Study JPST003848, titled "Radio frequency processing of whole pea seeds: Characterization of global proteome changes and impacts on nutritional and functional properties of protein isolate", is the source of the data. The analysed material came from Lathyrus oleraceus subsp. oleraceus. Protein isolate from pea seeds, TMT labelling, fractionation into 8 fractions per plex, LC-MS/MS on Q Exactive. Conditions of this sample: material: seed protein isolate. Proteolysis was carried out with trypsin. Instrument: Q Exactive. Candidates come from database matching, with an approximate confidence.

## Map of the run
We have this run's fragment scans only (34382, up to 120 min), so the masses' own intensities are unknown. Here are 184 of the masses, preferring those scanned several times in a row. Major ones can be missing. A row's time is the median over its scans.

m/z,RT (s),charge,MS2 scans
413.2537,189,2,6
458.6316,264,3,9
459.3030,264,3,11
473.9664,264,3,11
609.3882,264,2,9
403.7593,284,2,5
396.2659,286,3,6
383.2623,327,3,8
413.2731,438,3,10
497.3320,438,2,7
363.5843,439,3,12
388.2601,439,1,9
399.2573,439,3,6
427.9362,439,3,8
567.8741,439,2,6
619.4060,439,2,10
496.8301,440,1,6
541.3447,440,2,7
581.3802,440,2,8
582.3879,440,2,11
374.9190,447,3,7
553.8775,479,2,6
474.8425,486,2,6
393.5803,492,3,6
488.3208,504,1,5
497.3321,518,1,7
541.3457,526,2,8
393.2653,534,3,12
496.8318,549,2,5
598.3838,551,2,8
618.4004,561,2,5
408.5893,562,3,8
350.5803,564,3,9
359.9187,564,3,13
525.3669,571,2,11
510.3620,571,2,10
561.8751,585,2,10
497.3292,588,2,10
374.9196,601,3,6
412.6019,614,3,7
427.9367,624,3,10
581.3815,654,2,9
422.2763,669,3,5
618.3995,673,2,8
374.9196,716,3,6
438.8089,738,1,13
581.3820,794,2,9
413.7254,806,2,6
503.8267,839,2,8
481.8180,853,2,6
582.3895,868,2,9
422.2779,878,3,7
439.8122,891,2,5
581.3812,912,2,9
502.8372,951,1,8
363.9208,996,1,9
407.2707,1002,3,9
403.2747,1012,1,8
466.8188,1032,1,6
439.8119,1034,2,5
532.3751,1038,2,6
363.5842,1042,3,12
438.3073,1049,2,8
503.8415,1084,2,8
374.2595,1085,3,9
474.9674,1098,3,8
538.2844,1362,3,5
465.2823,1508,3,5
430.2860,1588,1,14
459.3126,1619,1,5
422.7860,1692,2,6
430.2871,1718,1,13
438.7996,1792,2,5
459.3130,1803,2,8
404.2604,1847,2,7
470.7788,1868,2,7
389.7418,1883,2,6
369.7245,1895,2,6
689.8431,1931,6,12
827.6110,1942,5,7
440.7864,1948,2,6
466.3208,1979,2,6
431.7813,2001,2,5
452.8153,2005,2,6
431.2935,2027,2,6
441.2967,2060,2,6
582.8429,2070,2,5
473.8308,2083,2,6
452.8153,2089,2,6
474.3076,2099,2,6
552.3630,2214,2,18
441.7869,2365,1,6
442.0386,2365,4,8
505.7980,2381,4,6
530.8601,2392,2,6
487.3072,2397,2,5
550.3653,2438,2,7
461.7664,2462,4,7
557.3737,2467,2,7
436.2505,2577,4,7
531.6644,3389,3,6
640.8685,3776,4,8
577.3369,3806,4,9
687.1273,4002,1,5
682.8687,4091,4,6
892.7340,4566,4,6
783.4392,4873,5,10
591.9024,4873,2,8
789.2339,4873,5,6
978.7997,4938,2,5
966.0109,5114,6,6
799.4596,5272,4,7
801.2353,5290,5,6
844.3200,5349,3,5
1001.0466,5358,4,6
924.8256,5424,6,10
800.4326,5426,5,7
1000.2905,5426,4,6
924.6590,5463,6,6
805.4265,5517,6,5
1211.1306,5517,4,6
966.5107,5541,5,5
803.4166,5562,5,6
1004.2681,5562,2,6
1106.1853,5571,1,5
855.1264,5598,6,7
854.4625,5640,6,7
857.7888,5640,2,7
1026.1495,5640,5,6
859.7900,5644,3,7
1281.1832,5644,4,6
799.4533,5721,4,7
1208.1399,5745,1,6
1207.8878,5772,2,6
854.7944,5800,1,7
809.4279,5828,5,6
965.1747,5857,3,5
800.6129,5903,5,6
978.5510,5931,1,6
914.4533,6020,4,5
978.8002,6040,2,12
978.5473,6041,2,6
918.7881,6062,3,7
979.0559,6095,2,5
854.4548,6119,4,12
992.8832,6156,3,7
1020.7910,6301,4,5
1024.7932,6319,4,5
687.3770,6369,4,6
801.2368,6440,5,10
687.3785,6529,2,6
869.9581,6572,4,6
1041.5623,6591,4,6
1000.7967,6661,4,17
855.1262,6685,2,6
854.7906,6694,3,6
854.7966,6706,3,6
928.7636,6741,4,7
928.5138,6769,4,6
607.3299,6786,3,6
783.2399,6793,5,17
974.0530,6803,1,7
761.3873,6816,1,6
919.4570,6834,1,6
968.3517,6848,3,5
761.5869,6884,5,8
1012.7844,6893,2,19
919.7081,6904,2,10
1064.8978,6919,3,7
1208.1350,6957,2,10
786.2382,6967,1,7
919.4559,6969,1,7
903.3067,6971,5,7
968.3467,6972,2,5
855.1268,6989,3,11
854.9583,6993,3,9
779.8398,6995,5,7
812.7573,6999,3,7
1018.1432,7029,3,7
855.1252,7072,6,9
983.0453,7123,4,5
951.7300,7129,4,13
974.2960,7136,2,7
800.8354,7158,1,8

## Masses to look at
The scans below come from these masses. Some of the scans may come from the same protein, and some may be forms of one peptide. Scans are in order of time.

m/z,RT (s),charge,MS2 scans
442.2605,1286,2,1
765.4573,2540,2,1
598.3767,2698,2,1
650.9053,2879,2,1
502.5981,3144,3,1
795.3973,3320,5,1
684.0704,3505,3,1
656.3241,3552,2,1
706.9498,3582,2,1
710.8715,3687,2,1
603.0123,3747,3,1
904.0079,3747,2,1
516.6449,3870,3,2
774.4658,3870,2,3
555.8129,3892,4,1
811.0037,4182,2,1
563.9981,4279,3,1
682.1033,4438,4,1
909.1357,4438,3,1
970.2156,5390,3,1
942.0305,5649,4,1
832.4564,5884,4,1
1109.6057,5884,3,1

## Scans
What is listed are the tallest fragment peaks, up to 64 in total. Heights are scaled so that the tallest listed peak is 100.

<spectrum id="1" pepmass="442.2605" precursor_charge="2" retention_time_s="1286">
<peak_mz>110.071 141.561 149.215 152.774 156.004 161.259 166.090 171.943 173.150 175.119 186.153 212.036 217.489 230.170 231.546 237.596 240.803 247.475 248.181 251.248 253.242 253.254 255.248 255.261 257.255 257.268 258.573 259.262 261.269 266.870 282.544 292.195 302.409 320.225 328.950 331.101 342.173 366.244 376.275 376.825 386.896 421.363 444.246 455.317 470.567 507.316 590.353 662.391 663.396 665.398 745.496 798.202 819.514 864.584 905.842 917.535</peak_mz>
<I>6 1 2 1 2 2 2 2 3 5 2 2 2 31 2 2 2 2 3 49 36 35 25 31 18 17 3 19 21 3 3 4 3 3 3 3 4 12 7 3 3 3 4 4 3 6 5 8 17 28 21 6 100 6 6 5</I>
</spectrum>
Top candidate: no reliable match

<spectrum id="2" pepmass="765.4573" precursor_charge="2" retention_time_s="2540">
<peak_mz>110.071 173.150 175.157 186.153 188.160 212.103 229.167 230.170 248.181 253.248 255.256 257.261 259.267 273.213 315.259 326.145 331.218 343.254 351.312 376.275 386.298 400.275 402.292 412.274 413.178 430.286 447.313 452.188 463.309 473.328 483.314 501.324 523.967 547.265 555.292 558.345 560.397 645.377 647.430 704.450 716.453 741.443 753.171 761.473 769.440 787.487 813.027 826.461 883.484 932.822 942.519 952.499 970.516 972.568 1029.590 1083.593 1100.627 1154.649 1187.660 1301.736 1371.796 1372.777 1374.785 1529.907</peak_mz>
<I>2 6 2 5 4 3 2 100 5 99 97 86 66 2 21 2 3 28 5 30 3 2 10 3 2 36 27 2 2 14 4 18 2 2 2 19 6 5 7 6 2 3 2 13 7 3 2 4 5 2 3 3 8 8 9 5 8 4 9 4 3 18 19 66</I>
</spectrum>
Top candidate: (+229.16)-LSAGPNGGSIAK(+229.16)
Confidence: almost certain, 99%
Could also be: none close
Protein: Disease resistance response protein Pi49 (DRR49A, P14710) (or a close relative)
Labelled peaks: intact tag (230.17), a1 (315.26), int GPNG (326.15), b1 (343.25), y1 (376.28), a2 (402.29), b2-H2O (412.27), int PNGGS (413.18), b2 (430.29), y2 (447.31), a3 (473.33), b3-H2O (483.31), b3 (501.32), b4 (558.35), y3 (560.40), y4 (647.43), y5 (704.45), a6 (741.44), y6 (761.47), b6 (769.44), b7 (826.46), b8 (883.48), a9 (942.52), b9-H2O (952.50), b9 (970.52), y8 (972.57), y9 (1029.59), b10 (1083.59), y10 (1100.63), y11 (1187.66), prec (1529.91)

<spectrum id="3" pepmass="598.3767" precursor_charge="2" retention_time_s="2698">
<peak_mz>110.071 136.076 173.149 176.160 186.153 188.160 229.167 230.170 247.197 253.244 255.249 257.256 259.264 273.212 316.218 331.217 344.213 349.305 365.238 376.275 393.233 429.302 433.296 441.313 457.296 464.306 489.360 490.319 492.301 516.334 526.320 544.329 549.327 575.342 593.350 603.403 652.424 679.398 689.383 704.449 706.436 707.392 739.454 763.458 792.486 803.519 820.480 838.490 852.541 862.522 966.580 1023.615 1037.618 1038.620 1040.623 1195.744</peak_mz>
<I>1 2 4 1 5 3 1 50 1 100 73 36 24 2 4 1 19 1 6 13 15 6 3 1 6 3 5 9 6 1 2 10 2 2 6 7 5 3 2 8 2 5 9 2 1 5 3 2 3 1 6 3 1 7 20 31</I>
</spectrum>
Top candidate: (+229.16)-YVTLGGK(+229.16)
Confidence: almost certain, 99%
Could also be: none close
Protein: Ras- protein rabc1 (KIW84_061139, A0A9D4W255)
Labelled peaks: immonium Y (136.08), intact tag (230.17), y5-NH3²⁺ (344.21), a1 (365.24), y1 (376.28), b1 (393.23), y2 (433.30), a2 (464.31), y3 (490.32), b2 (492.30), b3-H2O (575.34), b3 (593.35), y4 (603.40), y5 (704.45), b4 (706.44), b5 (763.46), a6 (792.49), y6 (803.52), b6 (820.48), prec (1195.74)

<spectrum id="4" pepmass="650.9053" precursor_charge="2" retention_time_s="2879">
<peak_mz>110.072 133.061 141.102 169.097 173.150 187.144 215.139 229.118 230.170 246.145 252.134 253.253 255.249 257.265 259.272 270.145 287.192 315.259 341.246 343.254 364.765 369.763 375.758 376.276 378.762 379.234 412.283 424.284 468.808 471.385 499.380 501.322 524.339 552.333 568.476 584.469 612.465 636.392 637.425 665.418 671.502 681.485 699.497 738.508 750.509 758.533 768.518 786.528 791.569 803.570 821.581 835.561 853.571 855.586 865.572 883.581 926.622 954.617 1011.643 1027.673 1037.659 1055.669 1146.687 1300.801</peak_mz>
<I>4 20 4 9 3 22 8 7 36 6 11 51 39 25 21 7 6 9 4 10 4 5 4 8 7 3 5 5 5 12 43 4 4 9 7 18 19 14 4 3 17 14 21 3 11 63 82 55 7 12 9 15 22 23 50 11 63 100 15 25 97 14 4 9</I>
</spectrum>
Top candidate: (+229.16)-GPPALPYK(+229.16)
Confidence: less likely, 30%
Could also be: none close
Protein: a variant or close relative of Coatomer subunit alpha (KIW84_064712, A0A9D4WCI4), if the peptide is right
Labelled peaks: intact tag (230.17), b1 (287.19), y1 (376.28), a4 (524.34), b4 (552.33), y3 (636.39), a5 (637.43), b5 (665.42), prec (1300.80)

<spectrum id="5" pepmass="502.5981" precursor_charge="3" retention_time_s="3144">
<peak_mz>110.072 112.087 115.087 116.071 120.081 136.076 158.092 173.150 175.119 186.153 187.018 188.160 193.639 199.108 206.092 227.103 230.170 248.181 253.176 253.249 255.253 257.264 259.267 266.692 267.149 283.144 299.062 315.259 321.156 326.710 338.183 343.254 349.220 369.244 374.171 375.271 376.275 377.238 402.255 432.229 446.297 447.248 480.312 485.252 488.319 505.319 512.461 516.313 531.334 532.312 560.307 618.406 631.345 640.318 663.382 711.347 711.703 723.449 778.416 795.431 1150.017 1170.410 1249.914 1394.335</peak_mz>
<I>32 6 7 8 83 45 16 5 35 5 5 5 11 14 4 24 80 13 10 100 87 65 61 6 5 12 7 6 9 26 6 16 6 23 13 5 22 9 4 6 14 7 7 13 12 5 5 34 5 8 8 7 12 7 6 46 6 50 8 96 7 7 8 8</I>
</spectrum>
Top candidate: (+229.16)-RFFDPEFYR
Confidence: almost certain, 98%
Could also be: none close
Protein: Proline iminopeptidase (KIW84_015630, A0A9D5H0P7)
Labelled peaks: immonium R-NH3 (112.09), immonium F (120.08), immonium Y (136.08), y1-NH3 (158.09), y1 (175.12), b1²⁺ (193.64), intact tag (230.17), y2-NH3 (321.16), y2 (338.18), int PEF (374.17), y3 (485.25), b2-NH3 (516.31), b3-NH3 (663.38), y5 (711.35), b4-NH3 (778.42), b4 (795.43)

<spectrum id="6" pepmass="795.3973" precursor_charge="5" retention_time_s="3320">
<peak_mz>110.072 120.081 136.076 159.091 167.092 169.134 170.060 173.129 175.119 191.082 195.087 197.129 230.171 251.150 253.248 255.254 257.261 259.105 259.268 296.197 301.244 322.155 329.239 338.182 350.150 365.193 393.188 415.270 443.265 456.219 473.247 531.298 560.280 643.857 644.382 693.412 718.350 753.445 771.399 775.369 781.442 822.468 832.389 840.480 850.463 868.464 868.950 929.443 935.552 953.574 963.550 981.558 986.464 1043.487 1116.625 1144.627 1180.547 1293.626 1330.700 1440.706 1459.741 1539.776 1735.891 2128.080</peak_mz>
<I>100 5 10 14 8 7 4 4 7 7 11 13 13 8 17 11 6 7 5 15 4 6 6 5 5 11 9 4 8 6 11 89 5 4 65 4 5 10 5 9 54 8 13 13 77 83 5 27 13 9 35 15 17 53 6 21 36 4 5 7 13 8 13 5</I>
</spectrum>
Top candidate: (+229.16)-VSDLHSIYWEQSGNPTGHPVVFLHGGPGGGTSPSNR
Confidence: almost certain, 99%
Could also be: none close
Protein: Proline iminopeptidase (KIW84_015630, A0A9D5H0P7)
Labelled peaks: immonium H (110.07), immonium F (120.08), immonium Y (136.08), immonium W (159.09), int GH-CO (167.09), int PV-CO (169.13), y1 (175.12), int GH (195.09), int PV (197.13), intact tag (230.17), int LH (251.15), int SGN (259.11), int PVV (296.20), a1 (301.24), int YW-CO (322.16), b1 (329.24), int LHS (338.18), int YW (350.15), int LHGG (365.19), int PTGH (393.19), int PVVF (443.27), y4-NH3 (456.22), y4 (473.25), b3 (531.30), y5 (560.28), b4 (644.38), int PVVFLH (693.41), y7 (718.35), a5 (753.45), y8 (775.37), b5 (781.44), y9 (832.39), b6-H2O (850.46), y10 (929.44), b7-H2O (963.55), b7 (981.56), y11 (986.46), y12 (1043.49), a8 (1116.63), b8 (1144.63), y13 (1180.55), y14 (1293.63), b9 (1330.70), y15 (1440.71), b10 (1459.74), y16 (1539.78), y18 (1735.89), y22 (2128.08)

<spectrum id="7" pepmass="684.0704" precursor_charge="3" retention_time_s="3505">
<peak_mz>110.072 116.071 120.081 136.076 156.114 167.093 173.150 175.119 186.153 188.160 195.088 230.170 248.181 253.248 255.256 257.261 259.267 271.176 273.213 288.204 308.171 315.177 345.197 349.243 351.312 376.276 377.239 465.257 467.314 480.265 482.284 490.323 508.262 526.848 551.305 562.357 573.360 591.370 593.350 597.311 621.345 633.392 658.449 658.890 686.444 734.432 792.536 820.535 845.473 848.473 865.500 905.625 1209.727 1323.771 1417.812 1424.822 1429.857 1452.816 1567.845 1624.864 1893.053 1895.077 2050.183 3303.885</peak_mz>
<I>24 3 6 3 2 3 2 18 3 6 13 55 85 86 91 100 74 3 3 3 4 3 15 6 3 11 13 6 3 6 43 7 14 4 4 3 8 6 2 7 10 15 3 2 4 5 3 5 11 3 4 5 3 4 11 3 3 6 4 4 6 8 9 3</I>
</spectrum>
Top candidate: (+229.16)-DYILGGK(+229.16)PDAWK(+229.16)
Confidence: highly likely, 90%
Could also be: none close
Protein: Phytocyanin domain-containing protein (KIW84_060719, A0A9D4W0E6)
Labelled peaks: immonium Y (136.08), intact tag (230.17), b1 (345.20), y1 (376.28), a2 (480.27), b2 (508.26), y2 (562.36), a3 (593.35), b3 (621.35), y3 (633.39), y8²⁺ (658.89), b4 (734.43), y5 (845.47), b6 (848.47), b9 (1417.81), y9 (1429.86), prec (2050.18)

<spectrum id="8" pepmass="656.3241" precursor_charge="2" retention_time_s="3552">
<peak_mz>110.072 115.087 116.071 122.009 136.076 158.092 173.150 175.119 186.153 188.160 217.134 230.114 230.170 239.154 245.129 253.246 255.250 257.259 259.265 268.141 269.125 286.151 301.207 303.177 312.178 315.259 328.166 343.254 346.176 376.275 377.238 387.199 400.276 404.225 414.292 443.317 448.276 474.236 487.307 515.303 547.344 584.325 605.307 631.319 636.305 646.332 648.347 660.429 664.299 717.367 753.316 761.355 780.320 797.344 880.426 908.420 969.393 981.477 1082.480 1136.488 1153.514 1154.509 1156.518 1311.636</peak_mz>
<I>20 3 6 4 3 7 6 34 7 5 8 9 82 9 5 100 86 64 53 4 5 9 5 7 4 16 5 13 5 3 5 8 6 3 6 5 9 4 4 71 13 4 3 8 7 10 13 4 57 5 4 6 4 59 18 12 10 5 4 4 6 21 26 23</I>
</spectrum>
Top candidate: [+229.1629]-LGDC[+45.9877]PFTQR
Confidence: highly likely, 90%
Could also be: none close
Protein: Glutathione S-transferase dhar3 (KIW84_053562, A0A9D4WTA4)
Labelled peaks: y1-NH3 (158.09), y1 (175.12), intact tag (230.17), y2-NH3 (286.15), y2 (303.18), a1 (315.26), int PFT-H2O (328.17), b1 (343.25), int PFT (346.18), y3-NH3 (387.20), b2 (400.28), y3 (404.23), int PFTQ (474.24), a3 (487.31), b3 (515.30), y5-NH3 (631.32), a4 (636.31), y5 (648.35), b4 (664.30), b5 (761.36), y6-NH3 (780.32), y6 (797.34), a6 (880.43), b6 (908.42), y8 (969.39), prec (1311.64)

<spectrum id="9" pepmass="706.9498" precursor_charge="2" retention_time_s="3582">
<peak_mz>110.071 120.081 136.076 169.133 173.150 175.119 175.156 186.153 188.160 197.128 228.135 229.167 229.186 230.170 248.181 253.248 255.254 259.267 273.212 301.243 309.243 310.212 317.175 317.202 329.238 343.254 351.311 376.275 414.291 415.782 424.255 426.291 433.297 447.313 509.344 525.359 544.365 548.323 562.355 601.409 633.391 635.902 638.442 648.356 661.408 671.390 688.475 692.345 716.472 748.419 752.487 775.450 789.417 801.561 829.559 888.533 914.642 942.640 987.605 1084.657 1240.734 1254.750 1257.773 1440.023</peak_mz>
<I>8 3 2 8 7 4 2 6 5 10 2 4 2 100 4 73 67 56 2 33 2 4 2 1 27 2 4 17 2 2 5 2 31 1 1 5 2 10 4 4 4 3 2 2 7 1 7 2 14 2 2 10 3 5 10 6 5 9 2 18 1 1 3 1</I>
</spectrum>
Top candidate: (+229.16)-VPVINIDGK(+229.16)
Confidence: almost certain, 99%
Could also be: none close
Protein: Glutathione S-transferase dhar3 (KIW84_053562, A0A9D4WTA4)
Labelled peaks: intact tag (230.17), a1 (301.24), int PVI (310.21), b1 (329.24), y1 (376.28), int PVIN (424.26), b2 (426.29), y2 (433.30), b3 (525.36), y3 (548.32), b4 (638.44), y4 (661.41), b5 (752.49), y5 (775.45), y6 (888.53), y7 (987.61), y8 (1084.66)

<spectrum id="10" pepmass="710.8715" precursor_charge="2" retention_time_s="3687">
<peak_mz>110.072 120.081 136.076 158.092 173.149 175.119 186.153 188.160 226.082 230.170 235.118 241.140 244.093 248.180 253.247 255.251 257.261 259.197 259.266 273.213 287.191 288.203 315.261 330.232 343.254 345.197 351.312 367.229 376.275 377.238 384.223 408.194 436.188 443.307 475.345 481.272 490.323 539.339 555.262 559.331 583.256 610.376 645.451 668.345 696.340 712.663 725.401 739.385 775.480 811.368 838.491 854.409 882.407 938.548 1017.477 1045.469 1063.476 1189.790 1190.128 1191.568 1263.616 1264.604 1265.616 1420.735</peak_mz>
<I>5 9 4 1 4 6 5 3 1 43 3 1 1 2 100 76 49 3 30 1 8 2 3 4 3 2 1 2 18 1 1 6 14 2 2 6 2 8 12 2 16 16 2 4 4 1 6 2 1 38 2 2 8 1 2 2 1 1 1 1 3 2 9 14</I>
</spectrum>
Top candidate: [+229.1629]-GC[+45.9877]FIDAYK[+229.1629]
Confidence: highly likely, 90%
Could also be: none close
Protein: Proline iminopeptidase (KIW84_015630, A0A9D5H0P7)
Labelled peaks: immonium F (120.08), immonium Y (136.08), intact tag (230.17), a1 (259.20), b1 (287.19), y1 (376.28), a2 (408.19), b2 (436.19), y2 (539.34), a3 (555.26), b3 (583.26), y3 (610.38), a4 (668.35), b4 (696.34), y4 (725.40), b5 (811.37), y5 (838.49), a6 (854.41), b6 (882.41), a7 (1017.48), b7 (1045.47), prec (1420.74)

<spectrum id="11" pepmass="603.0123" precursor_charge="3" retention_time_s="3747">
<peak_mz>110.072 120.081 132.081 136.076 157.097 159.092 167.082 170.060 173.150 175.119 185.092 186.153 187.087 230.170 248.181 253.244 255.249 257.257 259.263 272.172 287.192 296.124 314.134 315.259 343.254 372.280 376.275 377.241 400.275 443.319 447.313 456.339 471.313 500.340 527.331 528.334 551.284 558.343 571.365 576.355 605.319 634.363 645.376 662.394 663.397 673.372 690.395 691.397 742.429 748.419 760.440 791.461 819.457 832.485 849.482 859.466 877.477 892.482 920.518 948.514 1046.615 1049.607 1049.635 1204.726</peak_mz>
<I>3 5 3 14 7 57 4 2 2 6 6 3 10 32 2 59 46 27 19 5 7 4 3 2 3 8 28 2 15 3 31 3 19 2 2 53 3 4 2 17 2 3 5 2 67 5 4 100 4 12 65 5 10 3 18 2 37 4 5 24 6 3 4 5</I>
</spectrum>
Top candidate: (+229.16)-GLAGYWAVPSEAK(+229.16)
Confidence: almost certain, 99%
Could also be: none close
Protein: 4-alpha-glucanotransferase (KIW84_052095, A0A9D5ABI3)
Labelled peaks: immonium Y (136.08), int PS-CO (157.10), immonium W (159.09), int PS-H2O (167.08), int PS (185.09), intact tag (230.17), b1 (287.19), int PSE-H2O (296.12), int PSE (314.13), a2 (372.28), y1 (376.28), b2 (400.28), a3 (443.32), y2 (447.31), b3 (471.31), a4 (500.34), b4 (528.33), y3-H2O (558.34), y3 (576.36), y4-H2O (645.38), b5 (691.40), y5-H2O (742.43), y5 (760.44), a6 (849.48), b6-H2O (859.47), b6 (877.48), a7 (920.52), b7 (948.51)

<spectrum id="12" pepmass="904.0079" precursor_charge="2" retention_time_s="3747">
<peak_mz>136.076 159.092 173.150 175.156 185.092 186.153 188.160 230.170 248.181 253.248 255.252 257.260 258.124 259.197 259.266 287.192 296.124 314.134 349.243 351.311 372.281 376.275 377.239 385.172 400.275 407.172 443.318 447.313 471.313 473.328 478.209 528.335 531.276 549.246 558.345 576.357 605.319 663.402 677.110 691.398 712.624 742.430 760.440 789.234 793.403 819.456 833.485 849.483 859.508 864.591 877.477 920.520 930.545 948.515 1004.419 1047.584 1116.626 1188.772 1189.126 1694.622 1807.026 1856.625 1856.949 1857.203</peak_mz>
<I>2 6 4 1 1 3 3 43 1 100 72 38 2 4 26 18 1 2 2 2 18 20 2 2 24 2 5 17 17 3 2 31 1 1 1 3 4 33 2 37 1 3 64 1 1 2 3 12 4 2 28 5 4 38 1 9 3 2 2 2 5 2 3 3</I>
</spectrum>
Same neutral mass as scan 11, in a different charge state and at about the same time. Recurring here: that scan's b4, b5, b6, b7, y1, y2, y3 and y5.
Top candidate: (+229.16)-GLAGYWAVPSEAK(+229.16)
Confidence: almost certain, 99%
Could also be: none close
Protein: 4-alpha-glucanotransferase (KIW84_052095, A0A9D5ABI3)
Labelled peaks: immonium Y (136.08), immonium W (159.09), int PS (185.09), intact tag (230.17), int WA (258.12), a1 (259.20), b1 (287.19), int PSE-H2O (296.12), int PSE (314.13), a2 (372.28), y1 (376.28), int PSEA (385.17), b2 (400.28), int GYW (407.17), a3 (443.32), y2 (447.31), b3 (471.31), int AGYW (478.21), b4 (528.34), y3-H2O (558.35), y3 (576.36), a5 (663.40), b5 (691.40), y5-H2O (742.43), y5 (760.44), a6 (849.48), y6 (859.51), b6 (877.48), a7 (920.52), y7 (930.55), b7 (948.52), b8 (1047.58), y8 (1116.63), prec (1807.03)

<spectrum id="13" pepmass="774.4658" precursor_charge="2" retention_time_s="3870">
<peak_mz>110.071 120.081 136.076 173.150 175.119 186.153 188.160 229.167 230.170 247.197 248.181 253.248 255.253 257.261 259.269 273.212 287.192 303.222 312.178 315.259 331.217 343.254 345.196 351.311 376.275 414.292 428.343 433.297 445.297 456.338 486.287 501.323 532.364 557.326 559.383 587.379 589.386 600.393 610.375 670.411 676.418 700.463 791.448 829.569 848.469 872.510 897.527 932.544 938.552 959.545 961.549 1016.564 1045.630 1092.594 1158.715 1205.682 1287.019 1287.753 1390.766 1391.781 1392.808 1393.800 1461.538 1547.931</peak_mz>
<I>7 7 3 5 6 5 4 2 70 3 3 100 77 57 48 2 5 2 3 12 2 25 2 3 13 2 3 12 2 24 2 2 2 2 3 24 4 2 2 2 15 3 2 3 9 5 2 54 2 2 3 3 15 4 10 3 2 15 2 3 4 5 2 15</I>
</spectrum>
Top candidate: (+229.16)-LLMIGDSGVGK(+229.16)
Confidence: almost certain, 99%
Could also be: none close
Protein: Ras- protein rabc1 (KIW84_061139, A0A9D4W255)
Labelled peaks: intact tag (230.17), a1 (315.26), b1 (343.25), y1 (376.28), a2 (428.34), y2 (433.30), b2 (456.34), y3 (532.36), a3 (559.38), b3 (587.38), y4 (589.39), y5 (676.42), b4 (700.46), y6 (791.45), y7 (848.47), b6 (872.51), b7 (959.55), y8 (961.55), b8 (1016.56), y9 (1092.59), y10 (1205.68), prec (1547.93)

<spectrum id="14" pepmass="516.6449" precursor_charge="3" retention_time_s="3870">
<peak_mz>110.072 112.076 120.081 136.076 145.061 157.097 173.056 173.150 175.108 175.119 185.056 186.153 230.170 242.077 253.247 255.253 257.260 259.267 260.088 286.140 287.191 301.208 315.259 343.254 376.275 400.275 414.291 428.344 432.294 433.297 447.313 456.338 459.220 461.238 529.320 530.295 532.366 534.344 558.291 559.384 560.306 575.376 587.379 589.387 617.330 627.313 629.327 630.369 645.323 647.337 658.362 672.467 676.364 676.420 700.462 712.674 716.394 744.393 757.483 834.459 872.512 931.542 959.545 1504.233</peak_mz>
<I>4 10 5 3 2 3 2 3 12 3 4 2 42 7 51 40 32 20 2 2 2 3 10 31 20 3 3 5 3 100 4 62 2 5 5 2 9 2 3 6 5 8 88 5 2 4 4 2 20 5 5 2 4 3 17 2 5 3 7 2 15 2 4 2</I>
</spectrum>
Same neutral mass as scan 13, at another charge and at about the same time. Recurring here: that scan's b4, b6, b7, y1, y2, y3, y4 and y5.
Top candidate: (+229.16)-LLMIGDSGVGK(+229.16)
Confidence: almost certain, 99%
Could also be: none close
Protein: Ras- protein rabc1 (KIW84_061139, A0A9D4W255)
Labelled peaks: int SG (145.06), int GV (157.10), int GD (173.06), intact tag (230.17), int GDS-H2O (242.08), int GDS (260.09), int IGD (286.14), a1 (315.26), b1 (343.25), y1 (376.28), a2 (428.34), y2 (433.30), b2 (456.34), y3 (532.37), a3 (559.38), b3 (587.38), y4 (589.39), a4 (672.47), y5 (676.42), b4 (700.46), b5 (757.48), b6 (872.51), a7 (931.54), b7 (959.55)

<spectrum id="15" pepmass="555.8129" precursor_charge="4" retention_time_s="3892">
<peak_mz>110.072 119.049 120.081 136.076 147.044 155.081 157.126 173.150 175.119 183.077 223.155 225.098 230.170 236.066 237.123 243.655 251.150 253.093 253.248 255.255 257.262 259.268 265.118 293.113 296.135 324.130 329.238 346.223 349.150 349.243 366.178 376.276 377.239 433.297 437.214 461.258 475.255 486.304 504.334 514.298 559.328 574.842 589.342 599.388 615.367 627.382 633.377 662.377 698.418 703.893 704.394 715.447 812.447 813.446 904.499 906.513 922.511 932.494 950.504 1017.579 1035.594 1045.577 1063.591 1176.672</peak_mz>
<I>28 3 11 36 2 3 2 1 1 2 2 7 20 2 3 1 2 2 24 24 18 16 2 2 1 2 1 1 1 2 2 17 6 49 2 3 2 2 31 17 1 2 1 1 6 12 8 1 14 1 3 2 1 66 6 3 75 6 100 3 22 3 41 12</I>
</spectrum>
Top candidate: (+229.16)-FHIADHLLFTYEAGK(+229.16)
Confidence: almost certain, 99%
Could also be: none close
Protein: Phytocyanin domain-containing protein (KIW84_060719, A0A9D4W0E6)
Labelled peaks: immonium H (110.07), immonium F (120.08), immonium Y (136.08), int HI-CO (223.16), int DH-CO (225.10), intact tag (230.17), int TY-CO (237.12), int HI (251.15), int DH (253.09), int TY (265.12), int YE (293.11), int ADH (324.13), a1 (349.24), int DHL (366.18), y1 (376.28), b1 (377.24), y2 (433.30), int HIAD (437.21), a2 (486.30), y3 (504.33), b2 (514.30), a3 (599.39), y4-H2O (615.37), b3 (627.38), y4 (633.38), b9²⁺ (662.38), b4 (698.42), b10-H2O²⁺ (703.89), y10²⁺ (704.39), b5 (813.45), a6 (922.51), b6-H2O (932.49), b6 (950.50), a7 (1035.59), b7-H2O (1045.58), b7 (1063.59), b8 (1176.67)

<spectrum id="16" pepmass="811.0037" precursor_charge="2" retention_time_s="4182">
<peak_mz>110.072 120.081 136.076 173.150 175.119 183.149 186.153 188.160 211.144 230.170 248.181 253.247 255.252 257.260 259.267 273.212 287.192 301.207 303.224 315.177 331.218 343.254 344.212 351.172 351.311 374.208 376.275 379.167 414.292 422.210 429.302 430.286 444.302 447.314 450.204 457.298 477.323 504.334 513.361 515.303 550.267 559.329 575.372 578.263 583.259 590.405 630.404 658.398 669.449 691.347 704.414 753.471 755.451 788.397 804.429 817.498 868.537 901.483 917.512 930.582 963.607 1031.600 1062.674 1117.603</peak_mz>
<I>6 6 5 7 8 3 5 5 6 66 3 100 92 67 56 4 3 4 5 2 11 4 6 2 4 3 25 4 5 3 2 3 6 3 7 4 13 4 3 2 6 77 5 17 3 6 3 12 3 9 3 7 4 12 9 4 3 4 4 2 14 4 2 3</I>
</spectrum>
Top candidate: (+229.16)-TLDVPIYITK(+229.16)
Confidence: almost certain, 99%
Could also be: none close
Protein: Coatomer subunit alpha (KIW84_064712, A0A9D4WCI4)
Labelled peaks: immonium Y (136.08), intact tag (230.17), a1 (303.22), b1 (331.22), int PIY (374.21), y1 (376.28), b2 (444.30), y2 (477.32), b3 (559.33), y3 (590.41), a4 (630.40), b4 (658.40), y4 (753.47), b5 (755.45), b6 (868.54), y6 (963.61), b7 (1031.60), y7 (1062.67)

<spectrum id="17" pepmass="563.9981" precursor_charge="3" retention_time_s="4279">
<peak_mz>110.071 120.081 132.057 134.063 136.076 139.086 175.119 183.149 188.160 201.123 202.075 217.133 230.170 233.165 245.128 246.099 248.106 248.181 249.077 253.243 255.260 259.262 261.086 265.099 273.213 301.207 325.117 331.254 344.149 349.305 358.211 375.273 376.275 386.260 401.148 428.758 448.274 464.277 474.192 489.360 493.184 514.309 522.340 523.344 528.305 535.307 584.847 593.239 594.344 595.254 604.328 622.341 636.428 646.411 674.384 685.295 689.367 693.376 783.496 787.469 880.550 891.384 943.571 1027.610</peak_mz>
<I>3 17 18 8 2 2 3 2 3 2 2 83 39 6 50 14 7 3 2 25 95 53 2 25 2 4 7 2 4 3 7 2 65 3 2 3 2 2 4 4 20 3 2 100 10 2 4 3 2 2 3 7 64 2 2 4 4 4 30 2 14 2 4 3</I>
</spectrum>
Top candidate: (+229.16)-AFSSAPIISLAVER
Confidence: more likely than not, 70%
Could also be: none close
Protein: Coatomer subunit alpha (KIW84_064712, A0A9D4WCI4), if the peptide is right
Labelled peaks: immonium F (120.08), y1 (175.12), intact tag (230.17), a1 (273.21), b1 (301.21), b2 (448.27), b3 (535.31), a4 (594.34), b4-H2O (604.33), b4 (622.34), y6 (674.38), b5 (693.38), y7 (787.47)

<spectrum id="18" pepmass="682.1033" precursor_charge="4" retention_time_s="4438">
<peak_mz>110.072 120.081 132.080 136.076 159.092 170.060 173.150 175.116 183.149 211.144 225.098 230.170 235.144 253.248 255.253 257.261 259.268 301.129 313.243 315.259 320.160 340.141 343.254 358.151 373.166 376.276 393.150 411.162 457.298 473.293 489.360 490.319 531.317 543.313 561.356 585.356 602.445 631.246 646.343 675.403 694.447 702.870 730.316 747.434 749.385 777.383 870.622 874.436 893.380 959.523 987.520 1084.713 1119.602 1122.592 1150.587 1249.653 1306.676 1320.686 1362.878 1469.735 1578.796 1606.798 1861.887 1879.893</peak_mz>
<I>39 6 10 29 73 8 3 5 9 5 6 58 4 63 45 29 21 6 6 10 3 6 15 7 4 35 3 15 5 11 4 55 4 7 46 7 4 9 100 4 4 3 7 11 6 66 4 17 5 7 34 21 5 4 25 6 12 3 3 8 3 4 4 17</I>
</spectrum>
Top candidate: (+229.16)-IMGDMPIYVGYHSADVWANK(+229.16)
Confidence: almost certain, 99%
Could also be: none close
Protein: 4-alpha-glucanotransferase (KIW84_052095, A0A9D5ABI3)
Labelled peaks: immonium H (110.07), immonium Y (136.08), immonium W (159.09), int PI-CO (183.15), int PI (211.14), int HS (225.10), intact tag (230.17), int YH (301.13), a1 (315.26), int YVG (320.16), b1 (343.25), int GYH (358.15), y1 (376.28), int HSAD (411.16), y2-NH3 (473.29), y2 (490.32), b3 (531.32), y3 (561.36), b4 (646.34), y4 (747.43), a5 (749.39), b5 (777.38), b6 (874.44), a7 (959.52), b7 (987.52), y8 (1119.60), a8 (1122.59), b8 (1150.59), b9 (1249.65), b10 (1306.68), b11 (1469.74), a12 (1578.80), b12 (1606.80), b15-H2O (1861.89), b15 (1879.89)

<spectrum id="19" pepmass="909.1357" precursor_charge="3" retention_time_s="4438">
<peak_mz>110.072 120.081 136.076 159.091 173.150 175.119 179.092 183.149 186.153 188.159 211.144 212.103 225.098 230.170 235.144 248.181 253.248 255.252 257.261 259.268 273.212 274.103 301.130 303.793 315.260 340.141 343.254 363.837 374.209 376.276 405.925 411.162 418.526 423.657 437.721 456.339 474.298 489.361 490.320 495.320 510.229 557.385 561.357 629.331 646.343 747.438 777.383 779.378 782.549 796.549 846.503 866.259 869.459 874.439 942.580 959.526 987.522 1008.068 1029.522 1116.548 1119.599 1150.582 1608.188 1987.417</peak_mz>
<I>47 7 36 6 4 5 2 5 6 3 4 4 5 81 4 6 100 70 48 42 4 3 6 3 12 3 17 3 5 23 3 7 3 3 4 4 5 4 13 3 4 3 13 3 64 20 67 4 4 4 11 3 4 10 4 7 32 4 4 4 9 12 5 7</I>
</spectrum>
Same neutral mass as scan 18, in a different charge state and at about the same time. Recurring here: that scan's b6, b7, b8, y1, y2, y3, y4 and y8.
Top candidate: (+229.16)-IMGDMPIYVGYHSADVWANK(+229.16)
Confidence: almost certain, 99%
Could also be: none close
Protein: 4-alpha-glucanotransferase (KIW84_052095, A0A9D5ABI3)
Labelled peaks: immonium H (110.07), immonium Y (136.08), immonium W (159.09), int PI-CO (183.15), int PI (211.14), int HS (225.10), intact tag (230.17), int SAD (274.10), int YH (301.13), a1 (315.26), b1 (343.25), int PIY (374.21), y1 (376.28), int HSAD (411.16), b2 (474.30), y2 (490.32), y3 (561.36), b4 (646.34), y4 (747.44), b5 (777.38), y5 (846.50), b6 (874.44), a7 (959.53), b7 (987.52), y8 (1119.60), b8 (1150.58)

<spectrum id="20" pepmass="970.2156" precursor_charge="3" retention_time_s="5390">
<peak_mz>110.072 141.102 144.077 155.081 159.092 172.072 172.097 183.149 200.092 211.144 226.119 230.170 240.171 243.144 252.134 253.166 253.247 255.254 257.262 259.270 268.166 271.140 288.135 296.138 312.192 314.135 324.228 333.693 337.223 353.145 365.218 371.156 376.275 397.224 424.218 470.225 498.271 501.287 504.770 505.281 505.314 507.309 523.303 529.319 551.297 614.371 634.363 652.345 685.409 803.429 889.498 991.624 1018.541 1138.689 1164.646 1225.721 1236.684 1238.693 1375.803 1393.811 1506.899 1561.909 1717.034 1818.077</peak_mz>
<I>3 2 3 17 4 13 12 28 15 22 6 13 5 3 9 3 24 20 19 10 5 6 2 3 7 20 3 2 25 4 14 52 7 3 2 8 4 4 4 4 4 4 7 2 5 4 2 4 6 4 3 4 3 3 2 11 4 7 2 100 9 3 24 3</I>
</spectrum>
Top candidate: none found

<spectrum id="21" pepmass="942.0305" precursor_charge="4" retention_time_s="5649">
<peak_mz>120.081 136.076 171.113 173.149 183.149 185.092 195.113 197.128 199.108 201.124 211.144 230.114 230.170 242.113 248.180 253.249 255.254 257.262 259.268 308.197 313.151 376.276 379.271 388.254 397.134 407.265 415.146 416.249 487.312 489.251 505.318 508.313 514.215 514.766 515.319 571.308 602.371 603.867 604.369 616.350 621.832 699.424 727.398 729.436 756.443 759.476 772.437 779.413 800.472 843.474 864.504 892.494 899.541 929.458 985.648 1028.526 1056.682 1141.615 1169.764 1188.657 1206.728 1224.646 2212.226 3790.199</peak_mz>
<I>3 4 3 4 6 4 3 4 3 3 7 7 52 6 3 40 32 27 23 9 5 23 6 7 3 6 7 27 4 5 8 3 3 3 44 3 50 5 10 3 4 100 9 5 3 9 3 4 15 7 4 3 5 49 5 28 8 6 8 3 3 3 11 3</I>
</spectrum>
Top candidate: (+229.16)-WVPDSDVITQILEEK(+229.16)YPSPPLVTPPEK(+229.16)
Confidence: almost certain, 99%
Could also be: none close
Protein: Glutathione S-transferase dhar3 (KIW84_053562, A0A9D4WTA4)
Labelled peaks: immonium Y (136.08), int TP-CO (171.11), int PL-CO (183.15), int PS (185.09), int PP (195.11), int VP (197.13), int TP (199.11), int VT (201.12), int PL (211.14), int TQ (230.11), intact tag (230.17), int PPL (308.20), y1 (376.28), a1 (388.25), int PPLV (407.27), int PDSD (415.15), b1 (416.25), y2-H2O (487.31), y2 (505.32), int PPLVT (508.31), int PDSDV (514.22), b2 (515.32), y3 (602.37), y9²⁺ (603.87), int EEK(+229.16) (616.35), y4 (699.42), b4 (727.40), int LEEK(+229.16) (729.44), int EEK(+229.16)Y (779.41), y5 (800.47), y6 (899.54), b6 (929.46), b7 (1028.53), b8 (1141.62), y9 (1206.73), b9-H2O (1224.65), b15 (2212.23)

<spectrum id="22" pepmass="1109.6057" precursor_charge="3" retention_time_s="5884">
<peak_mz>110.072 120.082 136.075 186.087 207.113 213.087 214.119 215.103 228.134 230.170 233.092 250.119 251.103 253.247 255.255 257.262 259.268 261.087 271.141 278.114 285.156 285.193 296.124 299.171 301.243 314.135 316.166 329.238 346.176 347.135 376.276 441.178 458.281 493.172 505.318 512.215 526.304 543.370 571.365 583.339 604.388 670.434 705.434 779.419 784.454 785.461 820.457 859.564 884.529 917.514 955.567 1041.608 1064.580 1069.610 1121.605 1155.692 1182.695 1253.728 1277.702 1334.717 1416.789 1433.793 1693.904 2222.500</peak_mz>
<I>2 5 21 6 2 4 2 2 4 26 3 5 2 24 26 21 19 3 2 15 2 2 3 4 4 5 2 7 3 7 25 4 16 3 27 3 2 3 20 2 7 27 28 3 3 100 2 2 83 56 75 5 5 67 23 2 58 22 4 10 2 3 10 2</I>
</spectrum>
Top candidate: (+229.16)-VELVDVANLAYNYSIVGGVGFPDTVEK(+229.16)
Confidence: almost certain, 99%
Could also be: none close
Protein: Disease resistance response protein Pi49 (DRR49A, P14710) (or a close relative)
Labelled peaks: immonium F (120.08), immonium Y (136.08), int AN (186.09), int PD (213.09), int VGG (214.12), int VD (215.10), int NL (228.13), intact tag (230.17), int YS-H2O (233.09), int YN-CO (250.12), int YS (251.10), int GGVG (271.14), int YN (278.11), int VAN (285.16), int PDT-H2O (296.12), int ANL (299.17), a1 (301.24), int PDT (314.14), b1 (329.24), y1 (376.28), int YNY (441.18), b2 (458.28), y2 (505.32), int AYNY (512.22), a3 (543.37), b3 (571.37), y3 (604.39), b4 (670.43), y4 (705.43), b5 (785.46), y5 (820.46), b6 (884.53), y6 (917.51), b7 (955.57), a8 (1041.61), y7 (1064.58), b8 (1069.61), y8 (1121.61), b9 (1182.70), b10 (1253.73), y10 (1277.70), y11 (1334.72), b11 (1416.79), y12 (1433.79), b13 (1693.90)

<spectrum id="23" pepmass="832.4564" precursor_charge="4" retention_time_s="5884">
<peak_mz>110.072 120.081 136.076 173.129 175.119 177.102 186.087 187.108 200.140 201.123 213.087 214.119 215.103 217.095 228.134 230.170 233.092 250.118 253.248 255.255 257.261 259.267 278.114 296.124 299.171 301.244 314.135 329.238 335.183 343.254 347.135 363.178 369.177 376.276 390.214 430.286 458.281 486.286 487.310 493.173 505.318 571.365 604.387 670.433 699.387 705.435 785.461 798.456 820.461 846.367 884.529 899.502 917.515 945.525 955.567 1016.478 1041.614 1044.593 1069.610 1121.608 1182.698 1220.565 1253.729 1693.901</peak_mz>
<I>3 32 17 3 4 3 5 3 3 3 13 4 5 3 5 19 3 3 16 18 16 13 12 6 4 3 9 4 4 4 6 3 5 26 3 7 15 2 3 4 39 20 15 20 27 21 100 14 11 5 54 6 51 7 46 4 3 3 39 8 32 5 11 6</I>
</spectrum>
The same neutral mass as scan 22, in a different charge state and at about the same time. Recurring here: scan 22's b13, y1, y2, y3, y4, y5, y6 and y8.
Top candidate: (+229.16)-VELVDVANLAYNYSIVGGVGFPDTVEK(+229.16)
Confidence: almost certain, 99%
Could also be: none close
Protein: Disease resistance response protein Pi49 (DRR49A, P14710) (or a close relative)
Labelled peaks: immonium F (120.08), immonium Y (136.08), int SI-CO (173.13), int AN (186.09), int VD-CO (187.11), int NL-CO (200.14), int SI (201.12), int PD (213.09), int VGG (214.12), int VD (215.10), int NL (228.13), intact tag (230.17), int YN-CO (250.12), int YN (278.11), int PDT-H2O (296.12), int ANL (299.17), a1 (301.24), int PDT (314.14), b1 (329.24), y1 (376.28), a2 (430.29), b2 (458.28), y2-H2O (487.31), y2 (505.32), b3 (571.37), y3 (604.39), b4 (670.43), y4 (705.44), b5 (785.46), y5 (820.46), b6 (884.53), y6-H2O (899.50), y6 (917.52), b7 (955.57), a8 (1041.61), b8 (1069.61), y8 (1121.61), b9 (1182.70), b10 (1253.73), b13 (1693.90)

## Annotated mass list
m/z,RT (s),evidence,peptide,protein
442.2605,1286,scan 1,unassigned,-
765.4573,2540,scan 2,(+229.16)-LSAGPNGGSIAK(+229.16),DRR49A (or a close relative)
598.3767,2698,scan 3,(+229.16)-YVTLGGK(+229.16),Ras- protein rabc1 (A0A9D4W255)
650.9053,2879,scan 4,(+229.16)-GPPALPYK(+229.16) (only a guess),"a variant or close relative of Coatomer subunit alpha (A0A9D4WCI4), if the peptide is right"
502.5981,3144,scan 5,(+229.16)-RFFDPEFYR,Proline iminopeptidase (A0A9D5H0P7)
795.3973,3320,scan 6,(+229.16)-VSDLHSIYWEQSGNPTGHPVVFLHGGPGGGTSPSNR,Proline iminopeptidase (A0A9D5H0P7)
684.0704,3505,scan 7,(+229.16)-DYILGGK(+229.16)PDAWK(+229.16),Phytocyanin domain-containing protein (A0A9D4W0E6)
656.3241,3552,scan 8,[+229.1629]-LGDC[+45.9877]PFTQR,Glutathione S-transferase dhar3 (A0A9D4WTA4)
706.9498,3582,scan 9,(+229.16)-VPVINIDGK(+229.16),Glutathione S-transferase dhar3 (A0A9D4WTA4)
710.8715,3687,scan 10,[+229.1629]-GC[+45.9877]FIDAYK[+229.1629],Proline iminopeptidase (A0A9D5H0P7)
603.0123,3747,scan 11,(+229.16)-GLAGYWAVPSEAK(+229.16),4-alpha-glucanotransferase (A0A9D5ABI3)
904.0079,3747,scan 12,(+229.16)-GLAGYWAVPSEAK(+229.16),4-alpha-glucanotransferase (A0A9D5ABI3)
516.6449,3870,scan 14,(+229.16)-LLMIGDSGVGK(+229.16),Ras- protein rabc1 (A0A9D4W255)
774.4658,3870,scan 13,(+229.16)-LLMIGDSGVGK(+229.16),Ras- protein rabc1 (A0A9D4W255)
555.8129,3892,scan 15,(+229.16)-FHIADHLLFTYEAGK(+229.16),Phytocyanin domain-containing protein (A0A9D4W0E6)
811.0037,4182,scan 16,(+229.16)-TLDVPIYITK(+229.16),Coatomer subunit alpha (A0A9D4WCI4)
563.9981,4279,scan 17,(+229.16)-AFSSAPIISLAVER (uncertain),"Coatomer subunit alpha (A0A9D4WCI4), if the peptide is right"
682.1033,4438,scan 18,(+229.16)-IMGDMPIYVGYHSADVWANK(+229.16),4-alpha-glucanotransferase (A0A9D5ABI3)
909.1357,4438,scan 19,(+229.16)-IMGDMPIYVGYHSADVWANK(+229.16),4-alpha-glucanotransferase (A0A9D5ABI3)
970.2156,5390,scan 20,unassigned,-
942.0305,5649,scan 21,(+229.16)-WVPDSDVITQILEEK(+229.16)YPSPPLVTPPEK(+229.16),Glutathione S-transferase dhar3 (A0A9D4WTA4)
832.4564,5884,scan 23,(+229.16)-VELVDVANLAYNYSIVGGVGFPDTVEK(+229.16),DRR49A (or a close relative)
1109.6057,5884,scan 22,(+229.16)-VELVDVANLAYNYSIVGGVGFPDTVEK(+229.16),DRR49A (or a close relative)

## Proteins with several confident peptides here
- Scans 2, 22 and 23: 2 peptides of Disease resistance response protein Pi49 (DRR49A, P14710). These scans cover residues 71-97 and 104-115 of its 158 residues. Each could also come from a close relative.
- Scans 3, 13 and 14: 2 peptides of Ras- protein rabc1 (KIW84_061139, A0A9D4W255). These scans cover residues 19-29 and 56-62 of its 214 residues.
- Scans 5, 6 and 10: 3 peptides of Proline iminopeptidase (KIW84_015630, A0A9D5H0P7). These scans cover residues 92-136 and 246-253 of its 395 residues.
- Scans 7 and 15: 2 peptides of Phytocyanin domain-containing protein (KIW84_060719, A0A9D4W0E6). These scans cover residues 25-36 and 54-68 of its 183 residues.
- Scans 8, 9 and 21: 3 peptides of Glutathione S-transferase dhar3 (KIW84_053562, A0A9D4WTA4). These scans cover residues 69-77 and 112-147 of its 264 residues.
- Scans 11, 12, 18 and 19: 2 peptides of 4-alpha-glucanotransferase (KIW84_052095, A0A9D5ABI3). These scans cover residues 286-305 and 373-385 of its 572 residues.